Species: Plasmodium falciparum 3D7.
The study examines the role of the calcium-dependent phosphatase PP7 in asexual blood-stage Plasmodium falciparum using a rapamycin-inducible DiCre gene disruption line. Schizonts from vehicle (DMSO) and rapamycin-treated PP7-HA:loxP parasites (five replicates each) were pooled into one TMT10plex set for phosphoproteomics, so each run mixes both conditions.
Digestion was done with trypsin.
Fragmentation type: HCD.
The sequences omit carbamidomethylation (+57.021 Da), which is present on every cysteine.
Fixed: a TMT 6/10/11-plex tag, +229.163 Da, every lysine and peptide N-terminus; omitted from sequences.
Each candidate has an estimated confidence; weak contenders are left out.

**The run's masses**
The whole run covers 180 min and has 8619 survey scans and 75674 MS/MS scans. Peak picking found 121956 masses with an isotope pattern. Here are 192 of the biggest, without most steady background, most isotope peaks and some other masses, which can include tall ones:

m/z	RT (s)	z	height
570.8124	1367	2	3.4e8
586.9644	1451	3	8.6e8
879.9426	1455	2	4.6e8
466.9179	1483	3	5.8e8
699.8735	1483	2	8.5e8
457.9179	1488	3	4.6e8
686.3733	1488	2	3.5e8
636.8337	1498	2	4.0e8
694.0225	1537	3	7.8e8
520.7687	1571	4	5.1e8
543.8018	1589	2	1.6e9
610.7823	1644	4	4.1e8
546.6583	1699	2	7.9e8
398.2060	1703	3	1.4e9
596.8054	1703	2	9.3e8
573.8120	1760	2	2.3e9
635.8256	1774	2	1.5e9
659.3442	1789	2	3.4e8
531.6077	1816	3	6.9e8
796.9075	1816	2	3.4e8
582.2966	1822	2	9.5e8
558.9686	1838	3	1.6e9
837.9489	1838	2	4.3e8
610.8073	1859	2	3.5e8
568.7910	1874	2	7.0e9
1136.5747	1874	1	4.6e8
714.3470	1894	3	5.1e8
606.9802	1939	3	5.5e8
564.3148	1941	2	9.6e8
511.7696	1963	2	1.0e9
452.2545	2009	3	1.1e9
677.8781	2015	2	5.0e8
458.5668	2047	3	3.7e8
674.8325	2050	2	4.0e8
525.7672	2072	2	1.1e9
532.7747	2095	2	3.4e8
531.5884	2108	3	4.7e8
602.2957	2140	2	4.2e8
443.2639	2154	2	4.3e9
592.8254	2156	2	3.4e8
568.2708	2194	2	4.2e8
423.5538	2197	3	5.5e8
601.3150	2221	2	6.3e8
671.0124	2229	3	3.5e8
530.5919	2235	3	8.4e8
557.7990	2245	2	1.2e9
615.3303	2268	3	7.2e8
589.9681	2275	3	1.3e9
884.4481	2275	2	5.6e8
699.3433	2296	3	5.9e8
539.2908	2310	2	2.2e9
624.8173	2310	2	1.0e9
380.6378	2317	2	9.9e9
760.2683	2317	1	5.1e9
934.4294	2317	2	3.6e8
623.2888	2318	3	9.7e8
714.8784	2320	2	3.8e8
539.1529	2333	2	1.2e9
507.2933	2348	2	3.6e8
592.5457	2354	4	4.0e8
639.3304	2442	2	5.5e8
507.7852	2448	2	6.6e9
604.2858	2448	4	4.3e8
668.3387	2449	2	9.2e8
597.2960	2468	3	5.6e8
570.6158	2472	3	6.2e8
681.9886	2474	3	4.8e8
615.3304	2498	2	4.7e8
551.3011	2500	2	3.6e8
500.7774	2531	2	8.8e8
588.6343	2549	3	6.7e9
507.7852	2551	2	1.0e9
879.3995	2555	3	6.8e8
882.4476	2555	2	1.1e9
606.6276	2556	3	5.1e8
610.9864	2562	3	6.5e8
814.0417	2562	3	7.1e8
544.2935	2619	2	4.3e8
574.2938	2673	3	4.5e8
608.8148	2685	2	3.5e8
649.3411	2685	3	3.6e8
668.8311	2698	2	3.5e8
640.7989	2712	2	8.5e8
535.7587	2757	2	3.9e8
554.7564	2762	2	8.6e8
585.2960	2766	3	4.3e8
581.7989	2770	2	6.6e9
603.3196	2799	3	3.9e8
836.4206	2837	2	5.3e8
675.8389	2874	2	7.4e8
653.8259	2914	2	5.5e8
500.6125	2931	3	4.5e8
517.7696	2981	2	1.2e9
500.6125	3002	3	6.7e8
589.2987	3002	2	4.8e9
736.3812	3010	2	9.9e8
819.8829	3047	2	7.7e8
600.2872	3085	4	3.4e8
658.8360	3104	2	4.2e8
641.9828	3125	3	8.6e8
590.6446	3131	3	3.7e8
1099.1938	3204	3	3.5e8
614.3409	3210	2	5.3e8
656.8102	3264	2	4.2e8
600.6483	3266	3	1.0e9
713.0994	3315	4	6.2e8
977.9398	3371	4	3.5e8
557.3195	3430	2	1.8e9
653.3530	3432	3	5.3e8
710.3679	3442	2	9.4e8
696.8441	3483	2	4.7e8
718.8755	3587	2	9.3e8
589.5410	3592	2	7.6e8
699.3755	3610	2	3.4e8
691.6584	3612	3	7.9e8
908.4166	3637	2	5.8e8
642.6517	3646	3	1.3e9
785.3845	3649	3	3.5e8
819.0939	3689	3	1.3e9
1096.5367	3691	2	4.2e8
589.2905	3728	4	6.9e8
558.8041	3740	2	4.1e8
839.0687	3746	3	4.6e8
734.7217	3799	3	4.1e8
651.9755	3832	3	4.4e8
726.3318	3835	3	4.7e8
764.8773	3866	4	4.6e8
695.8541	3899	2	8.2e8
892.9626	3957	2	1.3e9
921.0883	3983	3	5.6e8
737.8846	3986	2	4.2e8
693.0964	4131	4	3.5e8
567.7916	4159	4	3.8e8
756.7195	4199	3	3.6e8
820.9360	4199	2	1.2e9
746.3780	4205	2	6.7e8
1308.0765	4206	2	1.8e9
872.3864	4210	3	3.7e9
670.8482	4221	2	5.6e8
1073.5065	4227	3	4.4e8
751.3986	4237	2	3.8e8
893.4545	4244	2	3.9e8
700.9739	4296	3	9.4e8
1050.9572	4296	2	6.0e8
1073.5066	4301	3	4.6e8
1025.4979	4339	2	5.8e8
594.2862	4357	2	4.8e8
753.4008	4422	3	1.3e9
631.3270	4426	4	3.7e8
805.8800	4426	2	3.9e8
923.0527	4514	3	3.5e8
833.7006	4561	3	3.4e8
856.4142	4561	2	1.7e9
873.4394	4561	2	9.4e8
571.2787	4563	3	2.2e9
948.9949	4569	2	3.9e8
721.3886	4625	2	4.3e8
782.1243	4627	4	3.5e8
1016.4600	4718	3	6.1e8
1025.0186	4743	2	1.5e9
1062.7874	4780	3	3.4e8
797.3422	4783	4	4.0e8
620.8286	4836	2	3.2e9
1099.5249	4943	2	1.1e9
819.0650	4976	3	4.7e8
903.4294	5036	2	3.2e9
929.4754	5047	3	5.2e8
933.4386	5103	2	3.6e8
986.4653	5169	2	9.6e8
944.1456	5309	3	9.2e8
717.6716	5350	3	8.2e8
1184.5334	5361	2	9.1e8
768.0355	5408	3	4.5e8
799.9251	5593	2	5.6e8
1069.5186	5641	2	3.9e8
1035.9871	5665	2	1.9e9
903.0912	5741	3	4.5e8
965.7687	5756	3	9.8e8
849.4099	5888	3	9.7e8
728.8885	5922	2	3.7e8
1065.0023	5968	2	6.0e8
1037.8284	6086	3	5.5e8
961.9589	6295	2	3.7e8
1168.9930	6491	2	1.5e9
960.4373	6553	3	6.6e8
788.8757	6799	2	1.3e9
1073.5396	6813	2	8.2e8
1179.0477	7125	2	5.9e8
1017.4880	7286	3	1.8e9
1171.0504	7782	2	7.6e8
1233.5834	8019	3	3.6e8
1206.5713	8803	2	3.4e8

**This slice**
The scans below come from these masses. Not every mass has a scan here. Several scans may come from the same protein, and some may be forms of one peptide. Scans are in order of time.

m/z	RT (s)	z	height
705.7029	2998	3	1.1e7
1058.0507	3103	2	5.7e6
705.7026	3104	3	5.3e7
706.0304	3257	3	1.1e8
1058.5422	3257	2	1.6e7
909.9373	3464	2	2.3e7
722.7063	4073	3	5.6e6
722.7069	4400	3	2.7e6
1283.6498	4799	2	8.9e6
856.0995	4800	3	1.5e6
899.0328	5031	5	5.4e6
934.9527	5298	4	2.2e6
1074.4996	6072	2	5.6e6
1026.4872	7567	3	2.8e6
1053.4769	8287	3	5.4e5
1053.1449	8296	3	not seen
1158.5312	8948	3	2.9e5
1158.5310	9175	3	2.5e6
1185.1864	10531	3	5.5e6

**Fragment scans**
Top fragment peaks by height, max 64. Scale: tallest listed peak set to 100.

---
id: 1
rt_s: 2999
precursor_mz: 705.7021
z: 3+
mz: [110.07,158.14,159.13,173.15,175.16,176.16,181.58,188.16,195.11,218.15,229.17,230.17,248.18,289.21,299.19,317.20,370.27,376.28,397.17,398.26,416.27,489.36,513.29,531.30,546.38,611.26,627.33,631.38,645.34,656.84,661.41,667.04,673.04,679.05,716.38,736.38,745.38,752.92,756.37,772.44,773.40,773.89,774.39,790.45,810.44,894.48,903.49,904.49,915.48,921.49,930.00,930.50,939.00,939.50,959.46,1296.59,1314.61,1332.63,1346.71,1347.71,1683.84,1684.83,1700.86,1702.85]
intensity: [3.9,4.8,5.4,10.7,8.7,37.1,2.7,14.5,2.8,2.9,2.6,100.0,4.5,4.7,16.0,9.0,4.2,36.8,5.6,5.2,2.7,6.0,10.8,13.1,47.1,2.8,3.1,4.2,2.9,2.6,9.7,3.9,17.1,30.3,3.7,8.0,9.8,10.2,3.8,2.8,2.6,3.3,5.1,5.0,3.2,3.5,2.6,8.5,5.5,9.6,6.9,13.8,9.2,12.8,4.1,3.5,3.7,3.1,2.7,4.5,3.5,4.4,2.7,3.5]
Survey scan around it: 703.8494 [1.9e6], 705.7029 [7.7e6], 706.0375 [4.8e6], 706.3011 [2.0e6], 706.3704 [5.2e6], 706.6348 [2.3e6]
Peptide matches:
* S(ph)VDNEKNEDGIK (99%)
From: Flap endonuclease 1 (FEN1, Q7K734)
Marked peaks: whole tag 230.17, y3 546.38, y1 376.28, precursor-H3PO4+++ 673.04, b3-H3PO4 513.29, y9++ 752.92, y4 661.41, y6 904.49, b9-H3PO4++ 736.38, y2 489.36, b1 397.17, b2-H3PO4 398.26, y5 790.45, y7++ 631.38, b5-H3PO4 756.37, internal-DNEK 716.38, y10++ 810.44, b4-H3PO4 627.33, b3 611.26, y5-H2O 772.44

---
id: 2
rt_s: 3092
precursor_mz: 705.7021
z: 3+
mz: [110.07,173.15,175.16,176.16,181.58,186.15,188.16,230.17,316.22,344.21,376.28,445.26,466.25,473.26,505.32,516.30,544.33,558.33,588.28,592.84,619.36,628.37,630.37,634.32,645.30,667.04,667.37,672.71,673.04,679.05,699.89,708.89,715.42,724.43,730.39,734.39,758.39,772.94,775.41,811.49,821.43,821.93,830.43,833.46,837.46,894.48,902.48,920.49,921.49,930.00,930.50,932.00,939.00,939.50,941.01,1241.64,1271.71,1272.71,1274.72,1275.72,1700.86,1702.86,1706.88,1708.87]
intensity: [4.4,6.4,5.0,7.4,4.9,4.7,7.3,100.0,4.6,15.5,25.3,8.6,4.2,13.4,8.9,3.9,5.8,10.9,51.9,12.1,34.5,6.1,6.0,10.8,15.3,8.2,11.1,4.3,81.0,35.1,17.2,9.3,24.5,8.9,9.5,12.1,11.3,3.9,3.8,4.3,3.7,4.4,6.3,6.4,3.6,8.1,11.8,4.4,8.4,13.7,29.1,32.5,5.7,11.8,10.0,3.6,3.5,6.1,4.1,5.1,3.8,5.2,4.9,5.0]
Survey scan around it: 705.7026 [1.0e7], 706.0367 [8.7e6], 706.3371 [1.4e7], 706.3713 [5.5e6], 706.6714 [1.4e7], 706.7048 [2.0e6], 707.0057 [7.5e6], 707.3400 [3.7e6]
Peptide matches:
* NEDGIKS(ph)VDNEK (99%)
From: Flap endonuclease 1 (FEN1, Q7K734)
Marked peaks: whole tag 230.17, precursor-H3PO4+++ 673.04, b3 588.28, y3 619.36, y1 376.28, y9-H3PO4++ 715.42, b9-H3PO4++ 699.89, b1 344.21, b4 645.30, b2 473.26, y4 734.39, b7-H3PO4++ 592.84, y6-H3PO4 902.48, b5 758.39, b6++ 558.33, a5 730.39, y2 505.32, a2 445.26, y5 833.46, y7-H3PO4++ 630.37, a1 316.22, y10++ 821.93, y10-H3PO4++ 772.94, b11-H3PO4++ 821.43, y11-H3PO4++ 837.46

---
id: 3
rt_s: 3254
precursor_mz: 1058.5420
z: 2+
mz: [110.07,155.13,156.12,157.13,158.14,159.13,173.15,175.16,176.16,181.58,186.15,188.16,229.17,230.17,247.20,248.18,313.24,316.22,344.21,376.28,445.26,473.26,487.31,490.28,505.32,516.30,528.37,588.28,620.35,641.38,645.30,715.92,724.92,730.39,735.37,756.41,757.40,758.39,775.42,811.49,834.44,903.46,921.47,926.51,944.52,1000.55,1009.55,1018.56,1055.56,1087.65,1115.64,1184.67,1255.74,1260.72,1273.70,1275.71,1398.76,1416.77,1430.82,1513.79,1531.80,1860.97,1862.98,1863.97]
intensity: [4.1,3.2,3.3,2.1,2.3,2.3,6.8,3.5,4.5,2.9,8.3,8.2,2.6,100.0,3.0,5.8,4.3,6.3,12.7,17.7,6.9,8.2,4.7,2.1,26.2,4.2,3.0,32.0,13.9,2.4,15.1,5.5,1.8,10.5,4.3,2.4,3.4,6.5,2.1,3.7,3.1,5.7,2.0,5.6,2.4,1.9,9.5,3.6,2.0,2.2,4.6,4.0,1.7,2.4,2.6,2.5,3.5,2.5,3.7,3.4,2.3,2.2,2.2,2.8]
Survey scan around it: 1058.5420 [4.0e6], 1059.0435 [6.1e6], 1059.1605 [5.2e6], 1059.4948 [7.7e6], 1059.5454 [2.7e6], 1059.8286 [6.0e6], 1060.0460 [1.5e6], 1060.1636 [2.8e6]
Peptide matches:
* NEDGIKS(ph)VDDEK (99%)
From: Flap endonuclease 1 (FEN1, Q7K734)
Marked peaks: whole tag 230.17, b3 588.28, y2 505.32, y1 376.28, b4 645.30, y3 620.35, b1 344.21, a5 730.39, precursor-H3PO4++ 1009.55, b2 473.26, a2 445.26, b5 758.39, a1 316.22, y6-H3PO4 903.46, y9-H3PO4++ 715.92, y2-H2O 487.31, b6 1115.64, y4 735.37, b7-H3PO4 1184.67, y9-H3PO4 1430.82, b9-H3PO4 1398.76, b10-H3PO4++ 757.40, b10-H3PO4 1513.79, y5 834.44, internal-GIK 528.37, y7-H3PO4 1260.72, a6 1087.65

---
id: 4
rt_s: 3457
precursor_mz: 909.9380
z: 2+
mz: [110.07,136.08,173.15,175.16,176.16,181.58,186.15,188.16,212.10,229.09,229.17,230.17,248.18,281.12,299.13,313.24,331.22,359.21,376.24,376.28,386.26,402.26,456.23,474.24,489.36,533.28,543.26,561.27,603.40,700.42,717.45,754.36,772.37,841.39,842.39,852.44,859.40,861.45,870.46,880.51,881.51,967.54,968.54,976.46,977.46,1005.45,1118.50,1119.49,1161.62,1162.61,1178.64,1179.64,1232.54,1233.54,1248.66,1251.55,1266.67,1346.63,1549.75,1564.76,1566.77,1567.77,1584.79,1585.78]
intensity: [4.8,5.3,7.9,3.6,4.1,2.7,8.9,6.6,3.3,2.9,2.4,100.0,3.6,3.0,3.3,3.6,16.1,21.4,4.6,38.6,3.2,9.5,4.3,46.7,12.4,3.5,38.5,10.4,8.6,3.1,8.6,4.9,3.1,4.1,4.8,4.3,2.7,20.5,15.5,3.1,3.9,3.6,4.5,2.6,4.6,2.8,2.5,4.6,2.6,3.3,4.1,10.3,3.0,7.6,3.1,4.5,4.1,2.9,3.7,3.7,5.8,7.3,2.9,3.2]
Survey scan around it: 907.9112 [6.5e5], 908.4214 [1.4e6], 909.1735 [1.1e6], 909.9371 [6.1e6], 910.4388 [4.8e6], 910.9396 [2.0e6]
Peptide matches:
* EDS(ph)PNSYNNIK (95%)
From: Flap endonuclease 1 (FEN1, Q7K734)
Marked peaks: whole tag 230.17, b2 474.24, y1 376.28, b3-H3PO4 543.26, b1 359.21, a1 331.22, y2 489.36, y3 603.40, y4 717.45, imm. Y 136.08, b5-H3PO4 754.36, b2-H2O 456.23, y8 1178.64, b6-H3PO4 841.39, y6 967.54, internal-PNS 299.13, internal-PN 212.10, y4-NH3 700.42, y5 880.51, internal-PNS-H2O 281.12, b9-H3PO4 1232.54, internal-NN 229.09, b8-H3PO4 1118.50

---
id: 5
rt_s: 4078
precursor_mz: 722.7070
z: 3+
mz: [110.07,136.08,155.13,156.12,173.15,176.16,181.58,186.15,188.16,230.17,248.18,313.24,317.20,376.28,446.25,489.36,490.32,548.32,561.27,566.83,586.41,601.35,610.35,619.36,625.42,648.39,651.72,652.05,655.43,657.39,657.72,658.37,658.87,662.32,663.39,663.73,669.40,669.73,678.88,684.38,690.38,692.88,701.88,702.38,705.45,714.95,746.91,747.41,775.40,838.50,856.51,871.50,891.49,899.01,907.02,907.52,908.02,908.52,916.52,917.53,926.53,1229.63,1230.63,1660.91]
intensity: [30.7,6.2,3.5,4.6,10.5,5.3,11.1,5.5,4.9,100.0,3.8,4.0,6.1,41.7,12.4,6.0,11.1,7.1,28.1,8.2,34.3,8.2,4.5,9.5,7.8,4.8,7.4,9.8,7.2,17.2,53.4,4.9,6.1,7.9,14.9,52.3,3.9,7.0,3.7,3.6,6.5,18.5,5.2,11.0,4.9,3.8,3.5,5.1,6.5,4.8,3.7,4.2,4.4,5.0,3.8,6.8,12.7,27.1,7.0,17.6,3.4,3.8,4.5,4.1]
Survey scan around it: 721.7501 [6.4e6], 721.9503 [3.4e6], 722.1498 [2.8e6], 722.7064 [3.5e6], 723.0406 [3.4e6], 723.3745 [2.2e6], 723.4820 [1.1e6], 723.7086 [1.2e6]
Peptide matches:
* SEDTLKS(ph)NS(ph)PLK (99%)
From: Flap endonuclease 1 (FEN1, Q7K734)
Marked peaks: whole tag 230.17, y1 376.28, y3 586.41, b3 561.27, b2 446.25, b6++ 566.83, b7-H3PO4++ 601.35, b4 662.32, y4-H3PO4 655.43, b5 775.40, b1 317.20, b8-H3PO4++ isotope 658.87, y2 489.36, a5 747.41, b8-H3PO4++ 658.37

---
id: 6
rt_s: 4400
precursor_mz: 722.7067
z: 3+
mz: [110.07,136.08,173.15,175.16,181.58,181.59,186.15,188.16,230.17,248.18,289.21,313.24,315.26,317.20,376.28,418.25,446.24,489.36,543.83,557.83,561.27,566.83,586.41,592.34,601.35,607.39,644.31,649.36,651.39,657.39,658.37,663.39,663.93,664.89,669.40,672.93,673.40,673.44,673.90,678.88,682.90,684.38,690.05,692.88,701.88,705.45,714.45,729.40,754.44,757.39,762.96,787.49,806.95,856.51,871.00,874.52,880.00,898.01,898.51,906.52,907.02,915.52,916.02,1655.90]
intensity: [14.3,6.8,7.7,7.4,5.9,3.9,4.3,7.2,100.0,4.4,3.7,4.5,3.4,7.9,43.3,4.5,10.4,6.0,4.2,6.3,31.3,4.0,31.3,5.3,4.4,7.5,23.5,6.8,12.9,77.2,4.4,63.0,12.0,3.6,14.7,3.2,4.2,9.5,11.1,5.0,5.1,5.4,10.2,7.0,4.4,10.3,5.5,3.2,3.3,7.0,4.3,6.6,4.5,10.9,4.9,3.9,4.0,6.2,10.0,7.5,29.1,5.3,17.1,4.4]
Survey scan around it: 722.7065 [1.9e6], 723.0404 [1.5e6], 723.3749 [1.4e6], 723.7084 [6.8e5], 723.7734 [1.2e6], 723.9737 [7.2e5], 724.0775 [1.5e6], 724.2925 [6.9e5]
The same precursor as scan 5, but 5 min later. A modification may sit on another residue here, which would move the fragments between the two sites. Shared peaks include scan 5's b1, b2, b3, y1, y2 and y3.
Peptide matches:
* SEDT(ph)LKS(ph)NSPLK (65%)
* SEDT(ph)LKSNS(ph)PLK (30%)
From: Flap endonuclease 1 (FEN1, Q7K734)
Marked peaks for the first candidate: whole tag 230.17, y1 376.28, y3 586.41, b3 561.27, b4-H3PO4 644.31, y8-H3PO4++ 663.93, y6-H3PO4 856.51, b2 446.24, precursor-H3PO4+++ 690.05, y4 673.44, b1 317.20, y7-H3PO4++ 607.39, b5-H3PO4 757.39, y5 787.49, b6-H3PO4++ 557.83, y2 489.36, a2 418.25, a1 289.21, y9-H3PO4++ 754.44

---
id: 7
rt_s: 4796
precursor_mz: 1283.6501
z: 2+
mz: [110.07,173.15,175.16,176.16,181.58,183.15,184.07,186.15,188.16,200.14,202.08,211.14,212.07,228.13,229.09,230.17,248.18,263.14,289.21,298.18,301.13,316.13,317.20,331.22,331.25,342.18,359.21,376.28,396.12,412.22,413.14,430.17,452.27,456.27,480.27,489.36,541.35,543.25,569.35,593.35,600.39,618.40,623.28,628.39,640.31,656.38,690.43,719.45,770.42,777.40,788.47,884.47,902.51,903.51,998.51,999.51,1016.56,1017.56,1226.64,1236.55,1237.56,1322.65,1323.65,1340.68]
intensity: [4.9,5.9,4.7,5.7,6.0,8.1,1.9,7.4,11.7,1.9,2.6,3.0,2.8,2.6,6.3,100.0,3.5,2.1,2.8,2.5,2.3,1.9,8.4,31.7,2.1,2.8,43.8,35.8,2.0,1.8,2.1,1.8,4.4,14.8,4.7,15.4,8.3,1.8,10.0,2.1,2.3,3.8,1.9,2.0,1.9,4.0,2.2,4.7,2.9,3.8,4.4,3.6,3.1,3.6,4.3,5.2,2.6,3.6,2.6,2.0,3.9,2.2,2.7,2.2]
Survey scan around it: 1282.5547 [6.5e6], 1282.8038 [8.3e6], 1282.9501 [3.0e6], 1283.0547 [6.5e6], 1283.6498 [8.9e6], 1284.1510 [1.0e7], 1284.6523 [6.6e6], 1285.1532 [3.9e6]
Peptide matches:
* EPISNNNLNNINNS(ph)TEIK (98%)
From: Flap endonuclease 1 (FEN1, Q7K734)
Marked peaks: whole tag 230.17, b1 359.21, y1 376.28, a1 331.22, y2 489.36, b2 456.27, b3 569.35, a3 541.35, internal-PI-CO 183.15, internal-NN 229.09, b7 isotope 999.51, y4 719.45, y5-H3PO4 788.47, b7 998.51, b4 656.38, y3 618.40, b6 884.47, y6-H3PO4 902.51, internal-PI 211.14, b5 770.42, internal-NNL 342.18, y9-H2O 1323.65, internal-NL 228.13, internal-SN 202.08, y7-H3PO4 1016.56, internal-PIS 298.18, y3-H2O 600.39, b10-NH3 1322.65, a4 628.39, internal-SN-H2O 184.07, internal-NL-CO 200.14, internal-PISNNN 640.31, internal-SNN 316.13, internal-PISN 412.22, internal-SNNN 430.17

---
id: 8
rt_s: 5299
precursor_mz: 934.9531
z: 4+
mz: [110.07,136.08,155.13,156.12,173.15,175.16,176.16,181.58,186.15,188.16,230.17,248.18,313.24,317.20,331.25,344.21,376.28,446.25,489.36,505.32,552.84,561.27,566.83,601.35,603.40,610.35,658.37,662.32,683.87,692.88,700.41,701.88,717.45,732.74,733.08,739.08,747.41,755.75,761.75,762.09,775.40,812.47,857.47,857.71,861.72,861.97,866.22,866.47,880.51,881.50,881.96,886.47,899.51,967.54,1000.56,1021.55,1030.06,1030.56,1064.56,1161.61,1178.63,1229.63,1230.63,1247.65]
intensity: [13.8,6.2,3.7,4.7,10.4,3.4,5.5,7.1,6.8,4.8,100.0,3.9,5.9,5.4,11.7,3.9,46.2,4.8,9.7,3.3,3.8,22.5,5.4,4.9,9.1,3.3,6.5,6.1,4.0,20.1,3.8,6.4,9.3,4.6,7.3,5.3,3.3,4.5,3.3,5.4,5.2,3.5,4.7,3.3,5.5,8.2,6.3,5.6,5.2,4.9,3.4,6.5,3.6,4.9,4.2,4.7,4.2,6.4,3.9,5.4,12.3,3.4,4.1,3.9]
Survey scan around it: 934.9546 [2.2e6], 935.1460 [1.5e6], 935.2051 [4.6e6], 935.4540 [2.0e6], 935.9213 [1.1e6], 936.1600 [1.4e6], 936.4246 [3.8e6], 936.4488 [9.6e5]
Against scan 5, the neutral mass is about 1570.68 Da heavier. Shared peaks include that scan's b1, b2, b3, b4, b5, b6++, y1 and y2.
Peptide matches:
* SEDTLKS(ph)NS(ph)PLKEDS(ph)PNSYNNIK (95%)
From: Flap endonuclease 1 (FEN1, Q7K734)
Marked peaks: whole tag 230.17, y1 376.28, b3 561.27, y8 1178.63, y2 489.36, y4 717.45, y3 603.40, b8-H3PO4++ 658.37, y14-H3PO4++ isotope 1030.56, imm. Y 136.08, b4 662.32, y8-NH3 1161.61, b1 317.20, b6++ 566.83, y5 880.51, b5 775.40, b7-H3PO4++ 601.35, y6 967.54, b2 446.25, y14-H3PO4++ 1030.06, y7-NH3 1064.56, y9-H3PO4 1247.65, y4-NH3 700.41, internal-PLKED 812.47, a5 747.41

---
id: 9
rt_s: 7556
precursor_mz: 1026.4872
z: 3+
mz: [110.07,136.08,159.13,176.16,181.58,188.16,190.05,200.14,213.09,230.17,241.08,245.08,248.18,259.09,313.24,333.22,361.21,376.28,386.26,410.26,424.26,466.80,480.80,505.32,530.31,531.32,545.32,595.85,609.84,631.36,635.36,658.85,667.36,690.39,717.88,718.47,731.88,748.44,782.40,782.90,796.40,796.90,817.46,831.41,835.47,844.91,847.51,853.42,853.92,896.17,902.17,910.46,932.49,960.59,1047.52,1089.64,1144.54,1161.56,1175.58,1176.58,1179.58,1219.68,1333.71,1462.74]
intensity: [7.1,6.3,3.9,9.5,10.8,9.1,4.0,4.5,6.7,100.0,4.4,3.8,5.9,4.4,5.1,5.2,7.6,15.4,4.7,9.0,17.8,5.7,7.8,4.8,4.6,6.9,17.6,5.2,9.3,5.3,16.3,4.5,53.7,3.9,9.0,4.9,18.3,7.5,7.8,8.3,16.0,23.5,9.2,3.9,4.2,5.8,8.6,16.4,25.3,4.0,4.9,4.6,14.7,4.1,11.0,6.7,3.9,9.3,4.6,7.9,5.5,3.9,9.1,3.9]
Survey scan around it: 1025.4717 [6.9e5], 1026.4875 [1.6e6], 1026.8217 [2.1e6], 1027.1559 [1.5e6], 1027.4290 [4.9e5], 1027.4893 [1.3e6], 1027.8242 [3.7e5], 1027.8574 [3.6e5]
Peptide matches:
* MKELEEDEENLNDDS(ph)LKGDS (99%)
From: RNA-binding protein, putative (PF3D7_1320900, C0H5C7)
Marked peaks: whole tag 230.17, b7++ 667.36, b10++ isotope 853.92, b9++ isotope 796.90, b8++ 731.88, b3++ 424.26, b5++ 545.32, b10++ 853.42, y4 635.36, b9++ 796.40, y7-H3PO4 932.49, y8-H3PO4 1047.52, b6++ 609.84, y9-H3PO4 1161.56, y6-H3PO4 817.46, b7 1333.71, b3 847.51, b4++ 480.80, b1 361.21, y5 748.44, b5 1089.64, b10-NH3++ 844.91, a1 333.22, b2 718.47, internal-KGD 530.31, internal-EE-H2O 241.08, internal-EE 259.09, b4 960.59, b8 1462.74, internal-ED 245.08

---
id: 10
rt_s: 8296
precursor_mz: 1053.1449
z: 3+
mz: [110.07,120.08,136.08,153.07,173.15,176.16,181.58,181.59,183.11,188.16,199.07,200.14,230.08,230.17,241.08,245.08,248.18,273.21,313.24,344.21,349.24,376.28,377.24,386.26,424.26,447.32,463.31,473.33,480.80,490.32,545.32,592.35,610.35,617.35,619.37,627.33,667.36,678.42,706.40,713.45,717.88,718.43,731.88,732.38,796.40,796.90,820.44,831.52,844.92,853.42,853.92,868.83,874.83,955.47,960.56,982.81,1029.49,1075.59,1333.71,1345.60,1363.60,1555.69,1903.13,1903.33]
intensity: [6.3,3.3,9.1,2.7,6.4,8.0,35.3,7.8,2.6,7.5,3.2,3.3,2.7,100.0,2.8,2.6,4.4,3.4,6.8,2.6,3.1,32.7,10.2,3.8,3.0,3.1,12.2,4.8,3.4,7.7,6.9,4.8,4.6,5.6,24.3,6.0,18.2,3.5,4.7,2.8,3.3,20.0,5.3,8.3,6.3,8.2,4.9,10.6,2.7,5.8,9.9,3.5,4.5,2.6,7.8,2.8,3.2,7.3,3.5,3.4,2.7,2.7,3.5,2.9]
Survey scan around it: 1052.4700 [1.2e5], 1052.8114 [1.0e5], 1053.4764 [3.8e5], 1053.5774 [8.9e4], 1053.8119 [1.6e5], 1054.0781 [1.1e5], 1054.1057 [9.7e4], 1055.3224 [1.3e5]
Compared with scan 9, this peptide measures about 79.97 Da heavier. Recurring here: scan 9's b3++, b4++, b5++, b7, b7++, b8++, b9++ and b10++.
Peptide matches:
* MKELEEDEENLNDDS(ph)LKGDS(ph) (90%)
From: RNA-binding protein, putative (PF3D7_1320900, C0H5C7)
Marked peaks: whole tag 230.17, b7++ 667.36, b10++ isotope 853.92, b8++ isotope 732.38, b9++ isotope 796.90, b5++ 545.32, b9++ 796.40, b10++ 853.42, y4-H3PO4 617.35, b8++ 731.88, b7 1333.71, b4++ 480.80, b3++ 424.26, b10-NH3++ 844.92

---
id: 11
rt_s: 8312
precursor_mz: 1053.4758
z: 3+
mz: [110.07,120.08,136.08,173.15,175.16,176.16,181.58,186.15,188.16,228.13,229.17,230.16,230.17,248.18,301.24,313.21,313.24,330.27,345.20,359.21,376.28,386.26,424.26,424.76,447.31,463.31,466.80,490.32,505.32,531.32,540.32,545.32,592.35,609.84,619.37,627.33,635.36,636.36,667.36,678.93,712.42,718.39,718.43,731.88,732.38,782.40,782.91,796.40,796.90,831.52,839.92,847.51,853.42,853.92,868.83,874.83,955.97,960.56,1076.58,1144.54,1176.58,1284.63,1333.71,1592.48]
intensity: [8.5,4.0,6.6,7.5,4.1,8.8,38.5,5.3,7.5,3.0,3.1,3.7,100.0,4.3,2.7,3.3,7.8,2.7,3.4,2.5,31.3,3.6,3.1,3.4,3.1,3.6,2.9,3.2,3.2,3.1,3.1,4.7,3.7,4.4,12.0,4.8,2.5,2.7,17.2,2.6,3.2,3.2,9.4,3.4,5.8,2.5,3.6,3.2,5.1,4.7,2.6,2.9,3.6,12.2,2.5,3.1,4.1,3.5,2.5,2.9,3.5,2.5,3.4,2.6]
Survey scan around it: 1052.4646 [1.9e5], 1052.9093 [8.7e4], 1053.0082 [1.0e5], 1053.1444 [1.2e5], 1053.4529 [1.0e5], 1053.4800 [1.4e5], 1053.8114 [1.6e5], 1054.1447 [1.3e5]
Peptide matches:
* MKELEEDEENLNDDS(ph)LKGDS(ph) with an M+1 precursor (55%)
From: RNA-binding protein, putative (PF3D7_1320900, C0H5C7), if the peptide is right
Marked peaks: whole tag 230.17, b7++ 667.36, b10++ isotope 853.92, b8++ isotope 732.38, b9++ isotope 796.90, b5++ 545.32, b6++ 609.84, b10++ 853.42, b7 1333.71, b3++ isotope 424.76, b8++ 731.88, b9++ 796.40, b3++ 424.26, b3 847.51

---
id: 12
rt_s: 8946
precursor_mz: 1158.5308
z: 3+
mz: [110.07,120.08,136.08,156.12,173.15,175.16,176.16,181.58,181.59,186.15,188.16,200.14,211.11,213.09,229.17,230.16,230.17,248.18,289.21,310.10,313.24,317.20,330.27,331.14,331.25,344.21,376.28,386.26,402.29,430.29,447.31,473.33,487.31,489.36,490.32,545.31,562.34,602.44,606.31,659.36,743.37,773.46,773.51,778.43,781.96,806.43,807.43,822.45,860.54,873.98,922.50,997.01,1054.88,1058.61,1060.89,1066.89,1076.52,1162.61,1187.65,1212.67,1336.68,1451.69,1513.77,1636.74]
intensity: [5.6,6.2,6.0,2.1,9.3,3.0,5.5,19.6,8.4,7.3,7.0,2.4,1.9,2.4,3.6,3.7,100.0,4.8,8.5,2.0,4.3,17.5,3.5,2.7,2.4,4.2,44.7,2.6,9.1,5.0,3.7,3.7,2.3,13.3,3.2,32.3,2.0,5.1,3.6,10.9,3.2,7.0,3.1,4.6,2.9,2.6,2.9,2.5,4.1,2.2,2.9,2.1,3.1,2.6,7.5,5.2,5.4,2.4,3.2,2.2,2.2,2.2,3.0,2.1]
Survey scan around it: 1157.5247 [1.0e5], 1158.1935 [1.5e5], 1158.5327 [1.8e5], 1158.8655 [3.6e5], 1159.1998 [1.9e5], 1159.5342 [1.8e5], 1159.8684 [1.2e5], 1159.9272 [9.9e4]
Peptide matches:
* SLDNFS(ph)SNLFDS(ph)DKES(ph)ESGNIIK (50%)
* SLDNFSS(ph)NLFDS(ph)DKES(ph)ESGNIIK (35%)
From: Flap endonuclease 1 (FEN1, Q7K734)
Marked peaks for the first candidate: whole tag 230.17, y1 376.28, b3 545.31, b1 317.20, y2 489.36, b4 659.36, a2 402.29, a1 289.21, imm. F 120.08, b8-H3PO4 1076.52, y3 602.44, b2 430.29, a5 778.43, y6 860.54, y9-H3PO4 1187.65, y5 773.51, b5 806.43, y8-H3PO4 1058.61, b10-H3PO4 1336.68, b11-H3PO4 1451.69

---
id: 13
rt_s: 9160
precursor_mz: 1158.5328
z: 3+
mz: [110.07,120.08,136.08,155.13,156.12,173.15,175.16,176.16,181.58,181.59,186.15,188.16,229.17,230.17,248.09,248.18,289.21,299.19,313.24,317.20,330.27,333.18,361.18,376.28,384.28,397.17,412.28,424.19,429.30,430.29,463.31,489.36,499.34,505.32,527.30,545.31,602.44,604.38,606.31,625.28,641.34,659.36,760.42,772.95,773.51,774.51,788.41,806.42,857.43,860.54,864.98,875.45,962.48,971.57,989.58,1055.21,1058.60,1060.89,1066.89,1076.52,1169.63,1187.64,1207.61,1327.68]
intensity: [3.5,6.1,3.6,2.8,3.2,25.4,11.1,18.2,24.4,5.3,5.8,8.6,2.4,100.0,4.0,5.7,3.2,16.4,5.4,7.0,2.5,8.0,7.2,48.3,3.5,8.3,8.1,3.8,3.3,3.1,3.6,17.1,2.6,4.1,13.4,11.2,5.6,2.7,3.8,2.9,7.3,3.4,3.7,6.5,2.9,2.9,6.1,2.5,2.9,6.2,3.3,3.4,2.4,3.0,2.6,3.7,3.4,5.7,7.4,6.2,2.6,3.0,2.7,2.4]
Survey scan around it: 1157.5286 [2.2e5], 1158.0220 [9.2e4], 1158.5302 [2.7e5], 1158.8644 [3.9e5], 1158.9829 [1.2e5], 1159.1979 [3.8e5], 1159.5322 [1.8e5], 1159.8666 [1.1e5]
Peptide matches: not identified

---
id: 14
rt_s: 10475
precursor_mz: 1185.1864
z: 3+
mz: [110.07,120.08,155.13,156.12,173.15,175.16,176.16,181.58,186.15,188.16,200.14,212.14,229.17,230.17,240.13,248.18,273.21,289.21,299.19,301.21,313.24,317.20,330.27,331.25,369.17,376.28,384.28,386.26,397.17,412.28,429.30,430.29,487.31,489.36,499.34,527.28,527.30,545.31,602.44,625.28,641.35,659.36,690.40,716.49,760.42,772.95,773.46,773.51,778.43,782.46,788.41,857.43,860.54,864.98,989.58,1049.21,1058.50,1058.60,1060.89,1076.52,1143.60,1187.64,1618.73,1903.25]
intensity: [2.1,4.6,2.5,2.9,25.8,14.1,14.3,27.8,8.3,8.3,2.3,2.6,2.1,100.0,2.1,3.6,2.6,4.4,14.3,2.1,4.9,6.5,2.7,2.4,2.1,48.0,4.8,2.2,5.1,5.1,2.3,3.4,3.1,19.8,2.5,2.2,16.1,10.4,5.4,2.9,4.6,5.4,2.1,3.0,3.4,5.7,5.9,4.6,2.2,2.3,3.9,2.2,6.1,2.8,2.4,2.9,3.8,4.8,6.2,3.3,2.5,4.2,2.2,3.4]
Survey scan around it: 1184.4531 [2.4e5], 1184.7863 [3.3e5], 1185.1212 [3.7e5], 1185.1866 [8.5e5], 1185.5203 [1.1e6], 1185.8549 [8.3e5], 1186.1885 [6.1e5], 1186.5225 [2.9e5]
Peptide matches:
* S(ph)LDNFS(ph)S(ph)NLFDSDKES(ph)ESGNIIK (35%)
* S(ph)LDNFS(ph)SNLFDS(ph)DKES(ph)ESGNIIK (30%)
* S(ph)LDNFSS(ph)NLFDS(ph)DKES(ph)ESGNIIK (25%)
From: Flap endonuclease 1 (FEN1, Q7K734)
Marked peaks for the first candidate: whole tag 230.17, y1 376.28, y2 489.36, b3-H3PO4 527.30, y6 860.54, y10-H3PO4++ isotope 773.46, y10-H3PO4++ 772.95, y3 602.44, b2-H3PO4 412.28, b1 397.17, y8-H3PO4 1058.60, b4-H3PO4 641.35, y5 773.51, imm. F 120.08, y9-H3PO4 1187.64, b5-H3PO4 788.41, y4 716.49, b3 625.28, y7 989.58, a1 369.17

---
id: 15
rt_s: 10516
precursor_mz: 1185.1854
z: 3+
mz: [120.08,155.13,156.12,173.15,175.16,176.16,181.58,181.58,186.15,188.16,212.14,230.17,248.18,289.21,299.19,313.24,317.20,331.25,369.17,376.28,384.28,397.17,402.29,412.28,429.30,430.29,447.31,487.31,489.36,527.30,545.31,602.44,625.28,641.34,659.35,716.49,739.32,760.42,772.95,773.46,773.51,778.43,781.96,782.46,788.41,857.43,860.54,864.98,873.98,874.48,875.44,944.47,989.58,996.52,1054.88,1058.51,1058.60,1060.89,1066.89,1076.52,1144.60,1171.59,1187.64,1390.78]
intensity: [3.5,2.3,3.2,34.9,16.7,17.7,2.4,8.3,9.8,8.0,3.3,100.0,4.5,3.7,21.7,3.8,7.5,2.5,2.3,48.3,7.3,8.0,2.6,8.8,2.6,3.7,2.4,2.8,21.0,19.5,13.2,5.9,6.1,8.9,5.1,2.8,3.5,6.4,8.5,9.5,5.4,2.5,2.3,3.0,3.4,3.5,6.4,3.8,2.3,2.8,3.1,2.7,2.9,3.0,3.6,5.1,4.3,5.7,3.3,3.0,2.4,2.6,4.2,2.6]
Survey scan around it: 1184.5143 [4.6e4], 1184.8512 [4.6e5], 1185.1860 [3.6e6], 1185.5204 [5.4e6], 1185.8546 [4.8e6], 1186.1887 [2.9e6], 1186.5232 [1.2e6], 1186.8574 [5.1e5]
Peptide matches:
* S(ph)LDNFSS(ph)NLFDS(ph)DKES(ph)ESGNIIK (50%)
* S(ph)LDNFS(ph)S(ph)NLFDSDKES(ph)ESGNIIK (40%)
* S(ph)LDNFS(ph)SNLFDS(ph)DKES(ph)ESGNIIK (5%)
From: Flap endonuclease 1 (FEN1, Q7K734)
Marked peaks for the first candidate: whole tag 230.17, y1 376.28, y2 489.36, b3-H3PO4 527.30, y10-H3PO4++ isotope 773.46, b4-H3PO4 641.34, b2-H3PO4 412.28, y10-H3PO4++ 772.95, b1 397.17, y6 860.54, b3 625.28, y3 602.44, y5 773.51, y8-H3PO4 1058.60, y9-H3PO4 1187.64, imm. F 120.08, b4 739.32, b5-H3PO4 788.41, b6-H3PO4 875.44, y7 989.58, y4 716.49, a1 369.17

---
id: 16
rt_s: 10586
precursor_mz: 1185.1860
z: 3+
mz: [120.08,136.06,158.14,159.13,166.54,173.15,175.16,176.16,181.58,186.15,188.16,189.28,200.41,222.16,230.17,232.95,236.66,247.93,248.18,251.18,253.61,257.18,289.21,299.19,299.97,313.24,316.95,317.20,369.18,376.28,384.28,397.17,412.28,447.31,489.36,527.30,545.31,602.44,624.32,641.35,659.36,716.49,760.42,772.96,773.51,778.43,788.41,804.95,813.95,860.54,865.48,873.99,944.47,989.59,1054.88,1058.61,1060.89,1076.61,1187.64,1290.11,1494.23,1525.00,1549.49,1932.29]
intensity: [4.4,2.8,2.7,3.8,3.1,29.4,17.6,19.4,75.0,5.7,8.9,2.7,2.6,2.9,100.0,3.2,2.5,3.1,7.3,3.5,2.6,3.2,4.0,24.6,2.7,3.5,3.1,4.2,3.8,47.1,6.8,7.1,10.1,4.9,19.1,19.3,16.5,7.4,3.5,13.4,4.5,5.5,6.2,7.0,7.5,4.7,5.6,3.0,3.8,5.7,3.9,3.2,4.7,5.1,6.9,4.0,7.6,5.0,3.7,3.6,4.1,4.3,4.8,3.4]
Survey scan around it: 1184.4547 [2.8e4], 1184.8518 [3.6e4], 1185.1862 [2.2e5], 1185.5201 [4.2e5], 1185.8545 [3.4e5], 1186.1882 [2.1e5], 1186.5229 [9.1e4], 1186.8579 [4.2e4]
Peptide matches:
* S(ph)LDNFS(ph)S(ph)NLFDSDKES(ph)ESGNIIK (65%)
* S(ph)LDNFS(ph)S(ph)NLFDS(ph)DKESESGNIIK (20%)
* S(ph)LDNFS(ph)SNLFDS(ph)DKES(ph)ESGNIIK (5%)
* S(ph)LDNFSS(ph)NLFDS(ph)DKES(ph)ESGNIIK (5%)
From: Flap endonuclease 1 (FEN1, Q7K734)
Marked peaks for the first candidate: whole tag 230.17, y1 376.28, b3-H3PO4 527.30, y2 489.36, b4-H3PO4 641.35, b2-H3PO4 412.28, y5 773.51, y3 602.44, b1 397.17, y10-H3PO4++ 772.96, y6 860.54, b5-H3PO4 788.41, y4 716.49, y7 989.59, imm. F 120.08, y8-H3PO4 1058.61, a1 369.18, y9-H3PO4 1187.64, y12-H3PO4++ 873.99

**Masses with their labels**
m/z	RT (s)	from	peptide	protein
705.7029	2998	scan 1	S(ph)VDNEKNEDGIK	FEN1
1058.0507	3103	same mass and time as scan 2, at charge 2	NEDGIKS(ph)VDNEK	FEN1
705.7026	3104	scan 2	NEDGIKS(ph)VDNEK	FEN1
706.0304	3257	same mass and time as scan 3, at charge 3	NEDGIKS(ph)VDDEK	FEN1
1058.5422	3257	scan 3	NEDGIKS(ph)VDDEK	FEN1
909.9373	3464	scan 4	EDS(ph)PNSYNNIK	FEN1
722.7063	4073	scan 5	SEDTLKS(ph)NS(ph)PLK	FEN1
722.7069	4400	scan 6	SEDT(ph)LKS(ph)NSPLK (site uncertain)	FEN1
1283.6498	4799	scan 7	EPISNNNLNNINNS(ph)TEIK	FEN1
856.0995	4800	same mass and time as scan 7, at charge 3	EPISNNNLNNINNS(ph)TEIK	FEN1
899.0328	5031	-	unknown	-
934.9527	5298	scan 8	SEDTLKS(ph)NS(ph)PLKEDS(ph)PNSYNNIK	FEN1
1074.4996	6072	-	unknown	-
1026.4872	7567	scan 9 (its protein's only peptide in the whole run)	MKELEEDEENLNDDS(ph)LKGDS	RNA-binding protein, putative (C0H5C7) (rests on one peptide)
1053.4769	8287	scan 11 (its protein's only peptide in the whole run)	MKELEEDEENLNDDS(ph)LKGDS(ph) with an M+1 precursor (uncertain)	RNA-binding protein, putative (C0H5C7), if the peptide is right (rests on one peptide)
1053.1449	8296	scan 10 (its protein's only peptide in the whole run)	MKELEEDEENLNDDS(ph)LKGDS(ph)	RNA-binding protein, putative (C0H5C7) (rests on one peptide)
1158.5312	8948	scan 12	SLDNFS(ph)SNLFDS(ph)DKES(ph)ESGNIIK (site uncertain)	FEN1
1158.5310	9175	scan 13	unknown	-
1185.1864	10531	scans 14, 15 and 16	S(ph)LDNFS(ph)S(ph)NLFDSDKES(ph)ESGNIIK (site uncertain)	FEN1

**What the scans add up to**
- Scans 1, 2, 3, 4, 5, 6, 7, 8, 12, 14, 15 and 16: 8 peptides of Flap endonuclease 1 (FEN1, Q7K734). These scans cover residues 419-448, 492-514, 589-611 and 628-645 of its 672 residues.